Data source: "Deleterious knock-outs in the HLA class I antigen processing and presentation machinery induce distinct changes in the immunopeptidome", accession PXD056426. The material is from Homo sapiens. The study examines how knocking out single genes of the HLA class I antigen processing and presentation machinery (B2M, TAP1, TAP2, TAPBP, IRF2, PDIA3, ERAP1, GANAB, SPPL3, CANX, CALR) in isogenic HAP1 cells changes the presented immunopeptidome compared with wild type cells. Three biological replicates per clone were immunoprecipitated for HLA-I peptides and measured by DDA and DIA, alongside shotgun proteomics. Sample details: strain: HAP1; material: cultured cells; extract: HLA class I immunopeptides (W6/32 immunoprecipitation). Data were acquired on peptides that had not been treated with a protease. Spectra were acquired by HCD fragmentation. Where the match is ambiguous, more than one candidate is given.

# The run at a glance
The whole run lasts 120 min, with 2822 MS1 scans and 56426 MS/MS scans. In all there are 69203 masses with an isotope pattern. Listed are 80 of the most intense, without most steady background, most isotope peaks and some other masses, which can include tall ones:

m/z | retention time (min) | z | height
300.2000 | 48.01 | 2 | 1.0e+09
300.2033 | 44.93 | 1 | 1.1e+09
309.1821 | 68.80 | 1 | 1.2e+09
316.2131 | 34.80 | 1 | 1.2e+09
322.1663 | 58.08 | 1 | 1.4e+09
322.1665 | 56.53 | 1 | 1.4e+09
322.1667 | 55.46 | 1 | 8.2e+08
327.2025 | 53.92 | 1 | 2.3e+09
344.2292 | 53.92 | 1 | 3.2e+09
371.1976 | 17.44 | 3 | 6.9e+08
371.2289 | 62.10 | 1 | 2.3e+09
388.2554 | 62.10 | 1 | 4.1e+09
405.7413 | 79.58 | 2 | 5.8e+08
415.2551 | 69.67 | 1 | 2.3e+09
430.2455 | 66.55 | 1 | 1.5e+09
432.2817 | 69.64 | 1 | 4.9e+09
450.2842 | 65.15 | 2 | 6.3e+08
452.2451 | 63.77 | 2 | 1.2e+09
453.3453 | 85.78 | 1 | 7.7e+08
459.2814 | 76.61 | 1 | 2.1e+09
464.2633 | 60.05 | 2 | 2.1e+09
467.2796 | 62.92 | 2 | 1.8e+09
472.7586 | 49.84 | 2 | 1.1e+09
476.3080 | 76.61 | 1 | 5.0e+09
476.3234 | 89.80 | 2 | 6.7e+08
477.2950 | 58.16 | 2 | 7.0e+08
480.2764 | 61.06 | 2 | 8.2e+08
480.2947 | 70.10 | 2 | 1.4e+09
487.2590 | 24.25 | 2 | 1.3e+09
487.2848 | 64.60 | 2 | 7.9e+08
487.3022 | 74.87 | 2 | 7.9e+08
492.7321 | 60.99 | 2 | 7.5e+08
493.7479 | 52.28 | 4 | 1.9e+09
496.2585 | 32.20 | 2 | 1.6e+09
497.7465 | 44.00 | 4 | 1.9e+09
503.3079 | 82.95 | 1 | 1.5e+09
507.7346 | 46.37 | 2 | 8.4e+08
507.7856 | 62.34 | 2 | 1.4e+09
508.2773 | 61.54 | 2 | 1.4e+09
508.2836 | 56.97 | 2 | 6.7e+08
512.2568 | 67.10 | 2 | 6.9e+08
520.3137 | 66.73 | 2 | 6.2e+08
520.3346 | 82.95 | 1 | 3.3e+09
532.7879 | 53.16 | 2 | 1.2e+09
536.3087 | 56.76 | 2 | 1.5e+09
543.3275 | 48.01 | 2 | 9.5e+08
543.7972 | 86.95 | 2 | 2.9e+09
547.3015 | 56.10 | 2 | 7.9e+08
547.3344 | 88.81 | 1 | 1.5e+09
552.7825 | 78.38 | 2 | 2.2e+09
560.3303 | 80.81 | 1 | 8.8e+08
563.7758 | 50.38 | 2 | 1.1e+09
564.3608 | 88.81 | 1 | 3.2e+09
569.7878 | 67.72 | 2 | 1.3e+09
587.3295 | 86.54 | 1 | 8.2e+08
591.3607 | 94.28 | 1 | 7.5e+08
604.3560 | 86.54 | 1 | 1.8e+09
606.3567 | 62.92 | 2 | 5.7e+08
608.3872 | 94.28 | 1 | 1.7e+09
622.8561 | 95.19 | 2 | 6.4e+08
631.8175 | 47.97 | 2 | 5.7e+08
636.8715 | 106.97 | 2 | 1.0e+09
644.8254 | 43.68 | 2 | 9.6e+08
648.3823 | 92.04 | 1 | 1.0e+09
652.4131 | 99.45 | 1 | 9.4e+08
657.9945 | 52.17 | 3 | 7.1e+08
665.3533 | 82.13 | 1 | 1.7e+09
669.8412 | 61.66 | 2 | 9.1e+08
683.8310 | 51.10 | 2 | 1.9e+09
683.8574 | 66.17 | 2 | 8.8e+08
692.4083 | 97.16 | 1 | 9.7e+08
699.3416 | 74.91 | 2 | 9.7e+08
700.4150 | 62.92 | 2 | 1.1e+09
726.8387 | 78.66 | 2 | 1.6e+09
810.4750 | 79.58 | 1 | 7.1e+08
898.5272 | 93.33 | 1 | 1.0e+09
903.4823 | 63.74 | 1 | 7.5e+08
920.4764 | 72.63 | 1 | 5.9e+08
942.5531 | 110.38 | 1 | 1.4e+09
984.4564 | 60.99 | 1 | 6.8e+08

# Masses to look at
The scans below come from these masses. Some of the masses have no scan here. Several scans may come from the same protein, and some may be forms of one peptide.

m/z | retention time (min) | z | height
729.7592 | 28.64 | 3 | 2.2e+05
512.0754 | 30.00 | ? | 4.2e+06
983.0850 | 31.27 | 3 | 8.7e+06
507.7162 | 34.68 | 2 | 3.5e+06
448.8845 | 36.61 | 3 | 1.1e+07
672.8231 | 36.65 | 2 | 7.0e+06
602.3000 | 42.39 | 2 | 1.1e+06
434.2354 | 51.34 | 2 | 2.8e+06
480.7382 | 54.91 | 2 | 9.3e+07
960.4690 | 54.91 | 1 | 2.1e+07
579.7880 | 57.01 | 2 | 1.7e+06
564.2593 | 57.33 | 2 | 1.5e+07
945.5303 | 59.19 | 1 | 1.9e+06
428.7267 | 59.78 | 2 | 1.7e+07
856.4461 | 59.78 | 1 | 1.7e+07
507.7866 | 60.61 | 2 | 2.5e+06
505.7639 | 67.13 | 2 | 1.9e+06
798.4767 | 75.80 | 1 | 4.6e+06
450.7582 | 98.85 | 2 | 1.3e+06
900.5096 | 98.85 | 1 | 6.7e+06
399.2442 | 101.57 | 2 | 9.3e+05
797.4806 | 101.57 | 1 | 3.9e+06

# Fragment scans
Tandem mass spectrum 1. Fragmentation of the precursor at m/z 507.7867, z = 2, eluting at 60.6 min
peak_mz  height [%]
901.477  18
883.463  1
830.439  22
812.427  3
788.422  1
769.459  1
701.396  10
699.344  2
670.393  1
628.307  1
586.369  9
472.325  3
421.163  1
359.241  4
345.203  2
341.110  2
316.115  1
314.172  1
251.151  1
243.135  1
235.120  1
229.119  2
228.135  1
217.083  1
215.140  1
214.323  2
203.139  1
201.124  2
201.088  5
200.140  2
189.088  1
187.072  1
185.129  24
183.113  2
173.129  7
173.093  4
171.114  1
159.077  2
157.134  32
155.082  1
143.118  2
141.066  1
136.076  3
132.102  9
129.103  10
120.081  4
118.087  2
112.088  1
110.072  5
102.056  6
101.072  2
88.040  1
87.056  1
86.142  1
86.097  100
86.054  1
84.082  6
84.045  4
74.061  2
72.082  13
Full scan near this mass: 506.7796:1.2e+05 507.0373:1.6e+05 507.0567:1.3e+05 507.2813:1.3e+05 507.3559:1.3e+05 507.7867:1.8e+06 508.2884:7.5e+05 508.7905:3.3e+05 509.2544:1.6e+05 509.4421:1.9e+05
Peak annotations: 86.097 (imm(L/I)), 157.134 (a2), 185.129 (b2), 830.439 (y7), 901.477 (y8), 701.396 (y6), 586.369 (y5), 132.102 (y1), 102.056 (imm(E)), 201.088 (internal-AE), 359.241 (y3), 173.093 (internal-AE-CO), 84.045 (imm(E-H2O)), 812.427 (b7), 472.325 (y4), 200.140 (internal-NL-CO), 87.056 (imm(N)), 88.040 (imm(D)), 203.139 (y2), 228.135 (internal-NL), 883.463 (b8), 316.115 (internal-AED), 314.172 (b3), 112.088 (imm(R-NH3))
Possible sequences:
* IAEDNLRAL (firm)

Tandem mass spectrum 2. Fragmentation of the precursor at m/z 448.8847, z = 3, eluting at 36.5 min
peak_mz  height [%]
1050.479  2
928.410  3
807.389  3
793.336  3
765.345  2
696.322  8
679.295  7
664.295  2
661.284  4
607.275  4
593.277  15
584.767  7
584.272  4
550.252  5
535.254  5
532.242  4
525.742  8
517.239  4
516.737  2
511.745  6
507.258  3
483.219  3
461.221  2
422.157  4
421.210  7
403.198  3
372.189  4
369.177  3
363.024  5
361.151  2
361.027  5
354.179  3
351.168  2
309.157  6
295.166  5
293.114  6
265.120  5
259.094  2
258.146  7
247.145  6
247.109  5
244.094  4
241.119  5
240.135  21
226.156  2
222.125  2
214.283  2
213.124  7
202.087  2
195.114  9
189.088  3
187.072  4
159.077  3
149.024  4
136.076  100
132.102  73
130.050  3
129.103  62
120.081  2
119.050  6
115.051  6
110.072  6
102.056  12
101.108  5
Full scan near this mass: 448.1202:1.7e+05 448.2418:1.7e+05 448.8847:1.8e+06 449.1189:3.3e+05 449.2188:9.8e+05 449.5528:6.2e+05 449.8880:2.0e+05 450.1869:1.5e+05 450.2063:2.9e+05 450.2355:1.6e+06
Peak annotations: 136.076 (imm(Y)), 132.102 (y1), 240.135 (b2-H2O), 102.056 (imm(E)), 525.742 (b9^2), 679.295 (b5), 258.146 (b2), 421.210 (b3), 115.051 (internal-GG), 293.114 (internal-EY), 550.252 (b4), 241.119 (b2-NH3), 265.120 (internal-EY-CO), 295.166 (y2), 101.108 (a1), 372.189 (internal-EKGG), 244.094 (internal-GGE), 187.072 (internal-GE), 607.275 (b10^2), 661.284 (b5-H2O), 422.157 (internal-EYE), 532.242 (b4-H2O), 403.198 (b3-H2O), 807.389 (b6), 159.077 (internal-GE-CO), 461.221 (b8^2), 1050.479 (b9), 259.094 (internal-EE), 516.737 (b9-H2O^2)
Possible sequences:
* KEYEEKGGEYL (firm)

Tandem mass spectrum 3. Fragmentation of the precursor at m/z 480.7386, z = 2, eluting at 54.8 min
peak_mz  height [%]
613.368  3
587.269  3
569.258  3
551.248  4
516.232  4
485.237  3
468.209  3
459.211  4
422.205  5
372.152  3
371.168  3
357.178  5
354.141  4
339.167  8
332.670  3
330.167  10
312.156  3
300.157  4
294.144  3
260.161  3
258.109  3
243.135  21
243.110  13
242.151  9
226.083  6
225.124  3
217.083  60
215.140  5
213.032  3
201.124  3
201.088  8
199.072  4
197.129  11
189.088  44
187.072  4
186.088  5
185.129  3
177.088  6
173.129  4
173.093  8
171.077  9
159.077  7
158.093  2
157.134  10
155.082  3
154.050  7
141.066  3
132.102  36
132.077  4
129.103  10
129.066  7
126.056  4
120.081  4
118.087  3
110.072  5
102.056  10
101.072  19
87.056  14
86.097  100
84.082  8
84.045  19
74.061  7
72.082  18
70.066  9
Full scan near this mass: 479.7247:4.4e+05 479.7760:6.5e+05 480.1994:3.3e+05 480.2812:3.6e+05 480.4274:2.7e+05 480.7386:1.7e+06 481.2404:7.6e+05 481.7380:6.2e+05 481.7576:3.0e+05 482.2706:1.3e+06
Peak annotations: 86.097 (imm(L/I)), 217.083 (b2), 189.088 (a2), 132.102 (y1), 243.135 (y2-NH3), 101.072 (imm(Q)), 84.045 (imm(E-H2O)), 87.056 (imm(N)), 243.110 (internal-NQ), 102.056 (imm(E)), 330.167 (b3), 242.151 (y2-H2O), 129.066 (internal-GA), 159.077 (internal-EG-CO), 357.178 (y3-NH3), 186.088 (internal-AN), 187.072 (internal-EG), 516.232 (b5), 300.157 (internal-IEG), 199.072 (b2-H2O), 459.211 (b4), 260.161 (y2), 569.258 (b6-H2O), 312.156 (b3-H2O), 372.152 (internal-EGAN), 587.269 (b6), 258.109 (internal-EGA), 485.237 (y5-NH3), 371.168 (internal-GANQ), 158.093 (internal-AN-CO)
Possible sequences:
* SEIEGANQL (firm)

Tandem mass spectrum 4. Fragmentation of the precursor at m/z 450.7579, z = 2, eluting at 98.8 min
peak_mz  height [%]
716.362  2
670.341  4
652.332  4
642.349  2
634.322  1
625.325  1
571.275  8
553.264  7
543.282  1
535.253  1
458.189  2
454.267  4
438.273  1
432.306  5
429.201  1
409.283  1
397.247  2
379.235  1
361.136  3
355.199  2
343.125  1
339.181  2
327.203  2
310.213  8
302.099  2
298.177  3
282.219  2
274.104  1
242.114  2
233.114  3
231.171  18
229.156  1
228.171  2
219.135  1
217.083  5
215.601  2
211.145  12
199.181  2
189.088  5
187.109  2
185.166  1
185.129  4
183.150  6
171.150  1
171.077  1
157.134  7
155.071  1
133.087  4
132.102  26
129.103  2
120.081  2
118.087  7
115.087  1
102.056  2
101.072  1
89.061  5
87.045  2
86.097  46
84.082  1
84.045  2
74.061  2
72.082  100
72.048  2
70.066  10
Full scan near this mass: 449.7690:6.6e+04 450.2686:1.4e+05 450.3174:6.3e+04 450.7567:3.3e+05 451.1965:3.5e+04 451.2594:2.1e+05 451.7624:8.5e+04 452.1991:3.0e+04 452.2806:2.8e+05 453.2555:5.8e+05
Peak annotations: 72.082 (imm(V)), 86.097 (imm(L/I)), 132.102 (y1), 231.171 (y2), 211.145 (internal-PL), 70.066 (imm(P)), 310.213 (internal-PLV), 571.275 (b6), 553.264 (b6-H2O), 183.150 (internal-PL-CO), 217.083 (b2), 189.088 (a2), 670.341 (b7), 652.332 (b7-H2O), 298.177 (internal-SPL), 361.136 (b4), 458.189 (b5), 355.199 (internal-GSPL), 84.045 (imm(E-H2O)), 102.056 (imm(E)), 642.349 (a7), 397.247 (internal-SPLV), 242.114 (internal-GSP), 543.282 (a6), 409.283 (internal-PLVV), 343.125 (b4-H2O), 274.104 (b3)
Possible sequences:
* SEGSPLVVL (firm)

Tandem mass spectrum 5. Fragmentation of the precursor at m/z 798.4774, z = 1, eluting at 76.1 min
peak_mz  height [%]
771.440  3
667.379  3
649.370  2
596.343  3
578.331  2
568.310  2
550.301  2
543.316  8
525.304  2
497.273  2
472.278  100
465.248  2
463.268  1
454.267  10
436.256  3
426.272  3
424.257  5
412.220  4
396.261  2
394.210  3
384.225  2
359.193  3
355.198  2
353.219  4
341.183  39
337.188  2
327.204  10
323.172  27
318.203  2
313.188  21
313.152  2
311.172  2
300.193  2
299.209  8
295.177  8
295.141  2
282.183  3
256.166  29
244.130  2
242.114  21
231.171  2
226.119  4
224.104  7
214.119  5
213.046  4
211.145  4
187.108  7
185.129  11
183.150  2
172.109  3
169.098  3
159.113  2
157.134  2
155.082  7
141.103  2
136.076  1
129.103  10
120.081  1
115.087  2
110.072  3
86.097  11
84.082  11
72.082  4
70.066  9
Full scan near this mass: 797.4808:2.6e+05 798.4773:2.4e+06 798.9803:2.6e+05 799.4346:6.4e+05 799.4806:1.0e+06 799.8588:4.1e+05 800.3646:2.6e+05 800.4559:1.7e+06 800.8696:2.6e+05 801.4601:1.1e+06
Peak annotations: 472.278 (y5), 341.183 (internal-PGSV), 256.166 (b3), 242.114 (internal-PGS), 86.097 (imm(L/I)), 185.129 (b2), 454.267 (y5-H2O), 327.204 (b4), 70.066 (imm(P)), 543.316 (y6), 299.209 (a4), 224.104 (internal-PGS-H2O), 155.082 (internal-PG), 187.108 (internal-SV), 214.119 (internal-AAA), 424.257 (b5), 226.119 (internal-APG), 72.082 (imm(V)), 169.098 (internal-AP), 596.343 (y7-H2O), 667.379 (b8), 568.310 (b7), 311.172 (internal-AAAP), 649.370 (b8-H2O), 244.130 (internal-GSV), 525.304 (y6-H2O), 313.152 (internal-APGS), 550.301 (b7-H2O), 141.103 (internal-AP-CO), 231.171 (y2), 396.261 (a5), 159.113 (internal-SV-CO), 157.134 (a2), 318.203 (y3), 300.193 (y3-H2O), 463.268 (b6-H2O)
Possible sequences:
* LAAAPGSVL (firm)

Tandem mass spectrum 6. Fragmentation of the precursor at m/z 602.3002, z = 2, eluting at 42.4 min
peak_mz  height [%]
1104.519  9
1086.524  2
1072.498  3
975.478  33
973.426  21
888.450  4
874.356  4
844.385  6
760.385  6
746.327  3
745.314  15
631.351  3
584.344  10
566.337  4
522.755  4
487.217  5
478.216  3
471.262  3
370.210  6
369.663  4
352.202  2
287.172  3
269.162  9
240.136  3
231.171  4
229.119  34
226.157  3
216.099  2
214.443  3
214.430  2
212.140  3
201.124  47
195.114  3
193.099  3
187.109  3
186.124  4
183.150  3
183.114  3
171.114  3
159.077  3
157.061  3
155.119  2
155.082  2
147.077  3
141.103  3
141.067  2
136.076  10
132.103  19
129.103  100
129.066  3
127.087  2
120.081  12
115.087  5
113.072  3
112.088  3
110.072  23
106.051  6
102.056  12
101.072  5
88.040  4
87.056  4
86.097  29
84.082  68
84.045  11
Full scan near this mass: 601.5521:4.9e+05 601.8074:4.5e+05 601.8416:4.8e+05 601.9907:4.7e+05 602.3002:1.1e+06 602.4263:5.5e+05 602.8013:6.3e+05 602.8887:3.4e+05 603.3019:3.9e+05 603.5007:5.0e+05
Peak annotations: 201.124 (a2), 229.119 (b2), 975.478 (y8), 86.097 (imm(L/I)), 973.426 (b8), 132.103 (y1), 102.056 (imm(E)), 84.045 (imm(E-H2O)), 1104.519 (y9), 760.385 (y6), 487.217 (b8^2), 101.072 (imm(Q)), 888.450 (y7), 88.040 (imm(D)), 231.171 (y2), 1072.498 (b9), 112.088 (imm(R-NH3)), 478.216 (b8-H2O^2)
Possible sequences:
* VESQEREDVL (firm)

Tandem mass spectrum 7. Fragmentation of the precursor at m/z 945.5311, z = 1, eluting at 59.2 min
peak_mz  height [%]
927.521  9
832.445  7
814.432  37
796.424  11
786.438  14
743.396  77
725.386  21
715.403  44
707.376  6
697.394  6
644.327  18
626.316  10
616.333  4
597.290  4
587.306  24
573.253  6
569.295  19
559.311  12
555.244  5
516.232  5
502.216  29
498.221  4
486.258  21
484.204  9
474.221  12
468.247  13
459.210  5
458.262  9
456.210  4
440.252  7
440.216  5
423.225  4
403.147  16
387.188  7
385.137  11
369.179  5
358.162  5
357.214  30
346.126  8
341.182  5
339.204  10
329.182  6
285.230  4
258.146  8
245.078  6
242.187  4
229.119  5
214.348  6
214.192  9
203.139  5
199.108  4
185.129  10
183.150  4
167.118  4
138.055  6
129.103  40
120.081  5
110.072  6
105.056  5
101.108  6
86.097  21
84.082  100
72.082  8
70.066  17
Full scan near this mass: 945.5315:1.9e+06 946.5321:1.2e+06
Peak annotations: 84.082 (imm(K-NH3)), 743.396 (b7), 715.403 (a7), 814.432 (b8), 357.214 (b3), 587.306 (b5), 725.386 (b7-H2O), 86.097 (imm(L/I)), 486.258 (b4), 569.295 (b5-H2O), 644.327 (b6), 403.147 (internal-DETG), 786.438 (a8), 468.247 (b4-H2O), 559.311 (a5), 796.424 (b8-H2O), 185.129 (y2-H2O), 626.316 (b6-H2O), 927.521 (parent-H2O), 214.192 (a2), 458.262 (a4), 72.082 (imm(V)), 346.126 (internal-DET), 258.146 (internal-TGV), 387.188 (internal-ETGV), 245.078 (internal-DE), 329.182 (internal-TGVA), 101.108 (a1), 203.139 (y2), 358.162 (internal-LDE), 229.119 (internal-LD), 459.210 (internal-LDET), 242.187 (b2), 616.333 (a6)
Possible sequences:
* KLDETGVAL (firm)

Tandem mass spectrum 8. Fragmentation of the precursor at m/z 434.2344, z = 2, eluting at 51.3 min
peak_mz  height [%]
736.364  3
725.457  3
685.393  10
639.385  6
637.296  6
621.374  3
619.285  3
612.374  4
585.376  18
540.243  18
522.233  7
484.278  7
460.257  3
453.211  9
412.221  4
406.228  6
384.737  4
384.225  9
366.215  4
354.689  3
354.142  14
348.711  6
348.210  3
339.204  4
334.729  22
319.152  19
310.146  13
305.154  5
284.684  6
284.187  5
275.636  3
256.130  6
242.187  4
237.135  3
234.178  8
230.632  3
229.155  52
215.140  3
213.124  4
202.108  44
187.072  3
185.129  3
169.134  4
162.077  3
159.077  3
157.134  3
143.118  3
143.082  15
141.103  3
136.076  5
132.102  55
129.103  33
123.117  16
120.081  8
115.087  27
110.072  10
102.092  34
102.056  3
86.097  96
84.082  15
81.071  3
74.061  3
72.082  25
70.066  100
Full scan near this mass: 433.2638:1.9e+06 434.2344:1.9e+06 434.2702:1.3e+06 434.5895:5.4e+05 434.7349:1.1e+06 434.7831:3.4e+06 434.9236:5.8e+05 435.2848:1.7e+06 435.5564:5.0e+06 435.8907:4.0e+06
Peak annotations: 70.066 (imm(P)), 86.097 (imm(L/I)), 132.102 (y1), 72.082 (imm(V)), 319.152 (b6^2), 540.243 (b5), 354.142 (b3), 310.146 (b6-H2O^2), 110.072 (imm(H)), 453.211 (b4), 522.233 (b5-H2O), 637.296 (b6), 237.135 (internal-HV), 736.364 (b7), 619.285 (b6-H2O), 102.056 (imm(E))
Possible sequences:
* SEHVSPVL (firm)

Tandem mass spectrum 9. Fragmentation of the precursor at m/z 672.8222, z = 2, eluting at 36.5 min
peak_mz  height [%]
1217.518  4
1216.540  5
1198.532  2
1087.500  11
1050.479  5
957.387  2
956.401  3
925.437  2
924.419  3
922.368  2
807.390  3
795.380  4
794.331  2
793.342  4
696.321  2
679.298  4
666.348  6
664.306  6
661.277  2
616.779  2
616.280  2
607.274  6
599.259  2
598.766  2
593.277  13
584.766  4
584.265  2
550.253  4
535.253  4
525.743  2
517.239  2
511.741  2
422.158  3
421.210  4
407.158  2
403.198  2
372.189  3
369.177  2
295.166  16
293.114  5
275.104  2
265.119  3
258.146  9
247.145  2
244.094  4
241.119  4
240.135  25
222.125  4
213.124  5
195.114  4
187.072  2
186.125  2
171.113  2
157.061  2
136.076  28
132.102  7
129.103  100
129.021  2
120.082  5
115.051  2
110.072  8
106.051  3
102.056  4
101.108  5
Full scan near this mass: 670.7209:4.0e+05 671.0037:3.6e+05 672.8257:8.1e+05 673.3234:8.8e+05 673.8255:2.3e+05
The same neutral mass as scan 2, in a different charge state and at about the same time. The peaks in common include that scan's b4, b5, b6, b9, b9^2, b10^2, y1 and y2.
Peak annotations: 136.076 (imm(Y)), 240.135 (b2-H2O), 295.166 (y2), 1087.500 (y9), 258.146 (b2), 132.102 (y1), 664.306 (parent-NH3^2), 607.274 (b10^2), 666.348 (y6), 101.108 (a1), 1216.540 (y10), 1050.479 (b9), 293.114 (internal-EY), 421.210 (b3), 535.253 (y9-H2O^2), 679.298 (b5), 241.119 (b2-NH3), 550.253 (b4), 244.094 (internal-GGE), 102.056 (imm(E)), 422.158 (internal-EYE), 807.390 (b6), 265.119 (internal-EY-CO), 372.189 (internal-EKGG), 403.198 (b3-H2O), 186.125 (internal-KG), 407.158 (internal-GGEY), 1198.532 (y10-H2O), 525.743 (b9^2), 598.766 (b10-NH3^2), 275.104 (internal-EY-H2O), 115.051 (internal-GG), 187.072 (internal-GE)
Possible sequences:
* KEYEEKGGEYL (firm)

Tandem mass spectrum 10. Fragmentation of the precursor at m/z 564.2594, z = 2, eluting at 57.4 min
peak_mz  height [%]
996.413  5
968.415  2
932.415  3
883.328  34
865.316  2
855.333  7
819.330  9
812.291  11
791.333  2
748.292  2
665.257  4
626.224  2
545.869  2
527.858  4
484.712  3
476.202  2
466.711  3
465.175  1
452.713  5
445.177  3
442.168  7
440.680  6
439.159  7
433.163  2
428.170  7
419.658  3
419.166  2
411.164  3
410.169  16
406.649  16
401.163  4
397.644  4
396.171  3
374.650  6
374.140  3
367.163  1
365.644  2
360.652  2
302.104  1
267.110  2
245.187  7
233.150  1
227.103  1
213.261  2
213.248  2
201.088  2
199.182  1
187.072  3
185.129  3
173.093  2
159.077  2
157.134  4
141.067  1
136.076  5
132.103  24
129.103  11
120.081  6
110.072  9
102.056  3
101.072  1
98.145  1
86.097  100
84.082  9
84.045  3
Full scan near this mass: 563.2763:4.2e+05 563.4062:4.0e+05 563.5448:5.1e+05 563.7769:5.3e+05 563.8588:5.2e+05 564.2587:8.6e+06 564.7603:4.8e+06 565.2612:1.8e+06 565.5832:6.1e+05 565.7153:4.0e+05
Peak annotations: 86.097 (imm(L/I)), 883.328 (b8), 132.103 (y1), 406.649 (b7^2), 812.291 (b7), 819.330 (b8-CH4SO), 110.072 (imm(H)), 439.159 (b4), 442.168 (b8^2), 245.187 (y2), 855.333 (a8), 996.413 (b9), 665.257 (b6), 397.644 (b7-H2O^2), 157.134 (internal-AL-CO), 84.045 (imm(E-H2O)), 187.072 (b2), 102.056 (imm(E)), 445.177 (internal-PEM[Oxidation]A), 374.140 (internal-PEM[Oxidation]), 411.164 (a4), 932.415 (b9-CH4SO), 185.129 (internal-AL), 748.292 (b7-CH4SO), 968.415 (a9), 865.316 (b8-H2O), 433.163 (b8-H2O^2), 159.077 (a2), 227.103 (internal-PE)
Possible sequences:
* GEDHPEM[Oxidation]ALL (firm)

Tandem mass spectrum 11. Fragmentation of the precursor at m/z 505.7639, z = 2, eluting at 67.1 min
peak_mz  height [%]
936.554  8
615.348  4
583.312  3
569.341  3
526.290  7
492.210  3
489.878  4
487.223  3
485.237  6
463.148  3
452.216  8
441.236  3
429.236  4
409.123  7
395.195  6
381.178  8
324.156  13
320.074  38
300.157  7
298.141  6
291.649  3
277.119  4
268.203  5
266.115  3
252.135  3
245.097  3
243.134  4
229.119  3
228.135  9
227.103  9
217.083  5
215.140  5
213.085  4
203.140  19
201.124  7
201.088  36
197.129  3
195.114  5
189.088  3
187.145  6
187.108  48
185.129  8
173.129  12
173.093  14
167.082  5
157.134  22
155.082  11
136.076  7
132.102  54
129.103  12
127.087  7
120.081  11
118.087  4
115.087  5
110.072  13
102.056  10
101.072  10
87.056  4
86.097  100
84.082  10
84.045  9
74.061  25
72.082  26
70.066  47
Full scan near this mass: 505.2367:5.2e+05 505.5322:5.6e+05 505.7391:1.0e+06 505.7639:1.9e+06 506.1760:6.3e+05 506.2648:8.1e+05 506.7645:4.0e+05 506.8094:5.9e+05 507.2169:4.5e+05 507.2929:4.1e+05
Peak annotations: 86.097 (imm(L/I)), 132.102 (y1), 70.066 (imm(P)), 201.088 (b2), 72.082 (imm(V)), 203.140 (y2), 173.093 (a2), 324.156 (internal-PPE), 155.082 (internal-GP), 102.056 (imm(E)), 101.072 (imm(Q)), 227.103 (internal-PE), 228.135 (internal-VQ), 84.045 (imm(E-H2O)), 381.178 (internal-GPPE), 185.129 (y2-H2O), 127.087 (internal-GP-CO), 526.290 (y5), 300.157 (b3), 201.124 (internal-EV-CO), 298.141 (internal-PEA), 485.237 (b5), 395.195 (internal-PPEA), 195.114 (internal-PP), 429.236 (y4), 229.119 (internal-EV), 252.135 (internal-GPP), 583.312 (y6)
Possible sequences:
* AEVQGPPEAL (firm)

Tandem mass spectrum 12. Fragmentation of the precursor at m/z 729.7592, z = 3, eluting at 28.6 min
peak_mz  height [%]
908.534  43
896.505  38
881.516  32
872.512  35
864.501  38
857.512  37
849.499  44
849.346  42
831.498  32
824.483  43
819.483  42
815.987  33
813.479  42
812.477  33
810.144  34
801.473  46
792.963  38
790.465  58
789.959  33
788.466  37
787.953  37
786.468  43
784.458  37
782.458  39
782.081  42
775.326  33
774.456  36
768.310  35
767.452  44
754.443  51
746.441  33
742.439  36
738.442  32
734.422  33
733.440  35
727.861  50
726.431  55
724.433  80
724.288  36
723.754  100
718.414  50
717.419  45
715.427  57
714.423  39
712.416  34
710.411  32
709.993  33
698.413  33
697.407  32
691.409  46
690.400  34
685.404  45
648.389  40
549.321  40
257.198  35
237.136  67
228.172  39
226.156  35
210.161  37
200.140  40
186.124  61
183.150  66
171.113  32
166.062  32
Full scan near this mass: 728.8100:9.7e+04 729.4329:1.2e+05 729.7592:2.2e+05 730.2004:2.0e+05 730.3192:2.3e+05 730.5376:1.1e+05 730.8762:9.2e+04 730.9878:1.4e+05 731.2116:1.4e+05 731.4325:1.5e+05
Peak annotations: none
Possible sequences: none found

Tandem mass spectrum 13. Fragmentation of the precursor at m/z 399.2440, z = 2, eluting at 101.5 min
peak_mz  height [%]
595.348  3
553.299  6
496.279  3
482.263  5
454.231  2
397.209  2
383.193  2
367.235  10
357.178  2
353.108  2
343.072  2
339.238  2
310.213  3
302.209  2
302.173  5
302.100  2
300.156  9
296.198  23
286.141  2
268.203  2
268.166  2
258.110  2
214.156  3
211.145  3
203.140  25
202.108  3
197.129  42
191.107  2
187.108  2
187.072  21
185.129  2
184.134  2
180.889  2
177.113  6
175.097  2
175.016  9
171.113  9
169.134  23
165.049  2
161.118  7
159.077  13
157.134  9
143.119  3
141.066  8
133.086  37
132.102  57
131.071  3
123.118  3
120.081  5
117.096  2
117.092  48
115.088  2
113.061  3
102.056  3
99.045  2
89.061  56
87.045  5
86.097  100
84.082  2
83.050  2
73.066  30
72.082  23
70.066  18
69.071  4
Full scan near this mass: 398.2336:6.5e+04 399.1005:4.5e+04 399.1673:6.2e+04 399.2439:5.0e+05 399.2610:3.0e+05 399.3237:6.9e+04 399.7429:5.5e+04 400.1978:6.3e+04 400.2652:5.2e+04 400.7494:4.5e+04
Peak annotations: 86.097 (imm(L/I)), 132.102 (y1), 203.140 (y2), 72.082 (imm(V)), 296.198 (internal-PVV), 187.072 (b2), 70.066 (imm(P)), 159.077 (a2), 367.235 (internal-PVVA), 300.156 (b3), 496.279 (b5), 595.348 (b6), 102.056 (imm(E)), 310.213 (internal-IPV), 397.209 (b4), 185.129 (y2-H2O), 302.209 (y3)
Possible sequences:
* GEIPVVAI (firm)

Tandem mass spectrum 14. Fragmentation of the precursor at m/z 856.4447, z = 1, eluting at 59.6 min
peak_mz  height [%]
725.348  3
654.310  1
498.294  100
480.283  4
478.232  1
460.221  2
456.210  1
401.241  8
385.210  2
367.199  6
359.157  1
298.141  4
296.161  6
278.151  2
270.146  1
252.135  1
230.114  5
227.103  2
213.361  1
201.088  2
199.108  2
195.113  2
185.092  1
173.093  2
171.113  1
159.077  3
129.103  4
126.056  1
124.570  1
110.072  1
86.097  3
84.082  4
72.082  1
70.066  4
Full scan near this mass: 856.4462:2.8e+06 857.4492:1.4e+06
Peak annotations: 498.294 (y5), 401.241 (y4), 367.199 (internal-PPTA), 296.161 (internal-PPT), 230.114 (b3), 480.283 (y5-H2O), 70.066 (imm(P)), 298.141 (internal-AEP), 86.097 (imm(L/I)), 159.077 (b2), 725.348 (b8), 201.088 (internal-AE), 199.108 (internal-PT), 227.103 (internal-EP), 173.093 (internal-TA), 278.151 (internal-PPT-H2O), 195.113 (internal-PP), 252.135 (internal-PTA-H2O), 359.157 (b4), 270.146 (internal-PTA), 456.210 (b5), 654.310 (b7), 171.113 (internal-PT-CO)
Possible sequences:
* SAAEPPTAL (firm)

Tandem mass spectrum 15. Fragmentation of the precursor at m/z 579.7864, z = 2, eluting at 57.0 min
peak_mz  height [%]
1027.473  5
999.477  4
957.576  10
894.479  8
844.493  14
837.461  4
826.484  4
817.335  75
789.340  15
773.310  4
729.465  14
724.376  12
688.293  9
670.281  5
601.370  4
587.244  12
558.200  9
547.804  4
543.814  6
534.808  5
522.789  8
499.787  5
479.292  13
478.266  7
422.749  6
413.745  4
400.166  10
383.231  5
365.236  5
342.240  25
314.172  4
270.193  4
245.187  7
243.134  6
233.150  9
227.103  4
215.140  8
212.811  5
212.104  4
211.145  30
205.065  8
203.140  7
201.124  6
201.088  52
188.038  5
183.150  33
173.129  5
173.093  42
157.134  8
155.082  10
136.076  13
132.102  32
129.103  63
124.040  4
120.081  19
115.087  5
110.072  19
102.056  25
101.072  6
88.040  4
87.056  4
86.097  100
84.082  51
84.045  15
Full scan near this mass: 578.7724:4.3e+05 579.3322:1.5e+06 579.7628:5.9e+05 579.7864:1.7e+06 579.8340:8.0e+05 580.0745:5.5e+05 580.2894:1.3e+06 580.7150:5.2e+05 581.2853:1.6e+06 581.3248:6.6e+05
Peak annotations: 86.097 (imm(L/I)), 817.335 (b7), 132.102 (y1), 102.056 (imm(E)), 342.240 (y3), 789.340 (a7), 84.045 (imm(E-H2O)), 587.244 (b5), 400.166 (b7-H2O^2), 688.293 (b6), 245.187 (y2), 1027.473 (b9), 670.281 (b6-H2O), 999.477 (a9), 88.040 (imm(D))
Possible sequences:
* REEGDTEPLL (firm)

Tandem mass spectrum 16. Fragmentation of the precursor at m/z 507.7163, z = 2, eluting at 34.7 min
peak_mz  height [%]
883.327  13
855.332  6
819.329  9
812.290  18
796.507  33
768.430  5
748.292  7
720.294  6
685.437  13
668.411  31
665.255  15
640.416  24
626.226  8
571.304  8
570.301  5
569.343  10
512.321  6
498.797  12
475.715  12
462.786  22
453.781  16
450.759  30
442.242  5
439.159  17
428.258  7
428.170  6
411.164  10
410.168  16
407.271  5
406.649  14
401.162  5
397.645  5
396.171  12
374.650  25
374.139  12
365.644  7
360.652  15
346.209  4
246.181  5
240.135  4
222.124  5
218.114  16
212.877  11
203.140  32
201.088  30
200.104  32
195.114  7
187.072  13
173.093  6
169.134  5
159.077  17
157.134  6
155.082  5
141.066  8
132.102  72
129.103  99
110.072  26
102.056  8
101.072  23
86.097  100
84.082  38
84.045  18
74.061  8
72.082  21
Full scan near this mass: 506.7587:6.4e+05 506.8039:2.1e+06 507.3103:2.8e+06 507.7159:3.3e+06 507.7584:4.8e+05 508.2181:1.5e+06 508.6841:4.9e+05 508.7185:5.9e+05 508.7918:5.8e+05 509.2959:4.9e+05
Against scan 10, this peptide measures about 113.09 Da lighter. Shared peaks include scan 10's b2, b4, b6, b7, b7^2, b8 and y1.
Peak annotations: 86.097 (imm(L/I)), 132.102 (y1), 203.140 (y2), 110.072 (imm(H)), 84.045 (imm(E-H2O)), 812.290 (b7), 439.159 (b4), 159.077 (a2), 665.255 (b6), 406.649 (b7^2), 187.072 (b2), 883.327 (b8), 374.139 (internal-PEM[Oxidation]), 475.715 (parent-CH4SO^2), 411.164 (a4), 819.329 (b8-CH4SO), 102.056 (imm(E)), 748.292 (b7-CH4SO), 855.332 (a8), 397.645 (b7-H2O^2)
Possible sequences:
* GEDHPEM[Oxidation]AL (firm)
Apparently also in the isolation window: RLLEGVKQA, charge 2, m/z 507.31; its peaks: 218.114 (y2), 346.209 (y3), 512.321 (b4), 569.343 (b5), 668.411 (b6), 796.507 (b7)

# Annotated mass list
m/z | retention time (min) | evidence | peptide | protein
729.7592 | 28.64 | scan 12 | unknown | -
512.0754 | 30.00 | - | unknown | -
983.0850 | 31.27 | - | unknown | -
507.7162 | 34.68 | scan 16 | GEDHPEM[Oxidation]AL | CLUH
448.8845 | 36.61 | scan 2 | KEYEEKGGEYL | ACTR5
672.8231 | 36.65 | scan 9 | KEYEEKGGEYL | ACTR5
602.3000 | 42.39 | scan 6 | VESQEREDVL | TOP2B
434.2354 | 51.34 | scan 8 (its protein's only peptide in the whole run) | SEHVSPVL | MIGA2 (rests on one peptide)
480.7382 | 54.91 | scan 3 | SEIEGANQL | MDP1
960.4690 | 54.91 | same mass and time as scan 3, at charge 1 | SEIEGANQL | MDP1
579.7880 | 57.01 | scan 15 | REEGDTEPLL | CRACD
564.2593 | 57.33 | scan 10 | GEDHPEM[Oxidation]ALL | CLUH
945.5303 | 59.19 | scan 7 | KLDETGVAL | TOP2B
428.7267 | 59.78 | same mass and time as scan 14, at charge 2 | SAAEPPTAL | FANCC
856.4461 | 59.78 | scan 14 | SAAEPPTAL | FANCC
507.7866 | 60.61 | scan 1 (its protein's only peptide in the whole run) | IAEDNLRAL | SLC44A1 (rests on one peptide)
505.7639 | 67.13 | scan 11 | AEVQGPPEAL | CRACD
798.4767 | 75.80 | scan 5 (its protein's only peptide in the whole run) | LAAAPGSVL | OLIG1 (rests on one peptide)
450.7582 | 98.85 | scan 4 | SEGSPLVVL | MET
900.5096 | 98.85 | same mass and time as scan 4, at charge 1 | SEGSPLVVL | MET
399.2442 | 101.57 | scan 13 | GEIPVVAI | PDIA3
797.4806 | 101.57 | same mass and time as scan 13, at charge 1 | GEIPVVAI | PDIA3

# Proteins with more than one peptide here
- Scans 6 and 7: 2 peptides of DNA topoisomerase 2-beta (TOP2B, Q02880). These scans cover residues 299-307 and 1199-1208 of its 1626 residues.
- Scans 10 and 16: 2 peptides of Clustered mitochondria protein homolog (CLUH, O75153). These scans cover residues 1097-1106 of its 1309 residues.
- Scans 11 and 15: 2 peptides of Capping protein-inhibiting regulator of actin dynamics (CRACD, Q6ZU35). These scans cover residues 377-386 and 483-492 of its 1233 residues.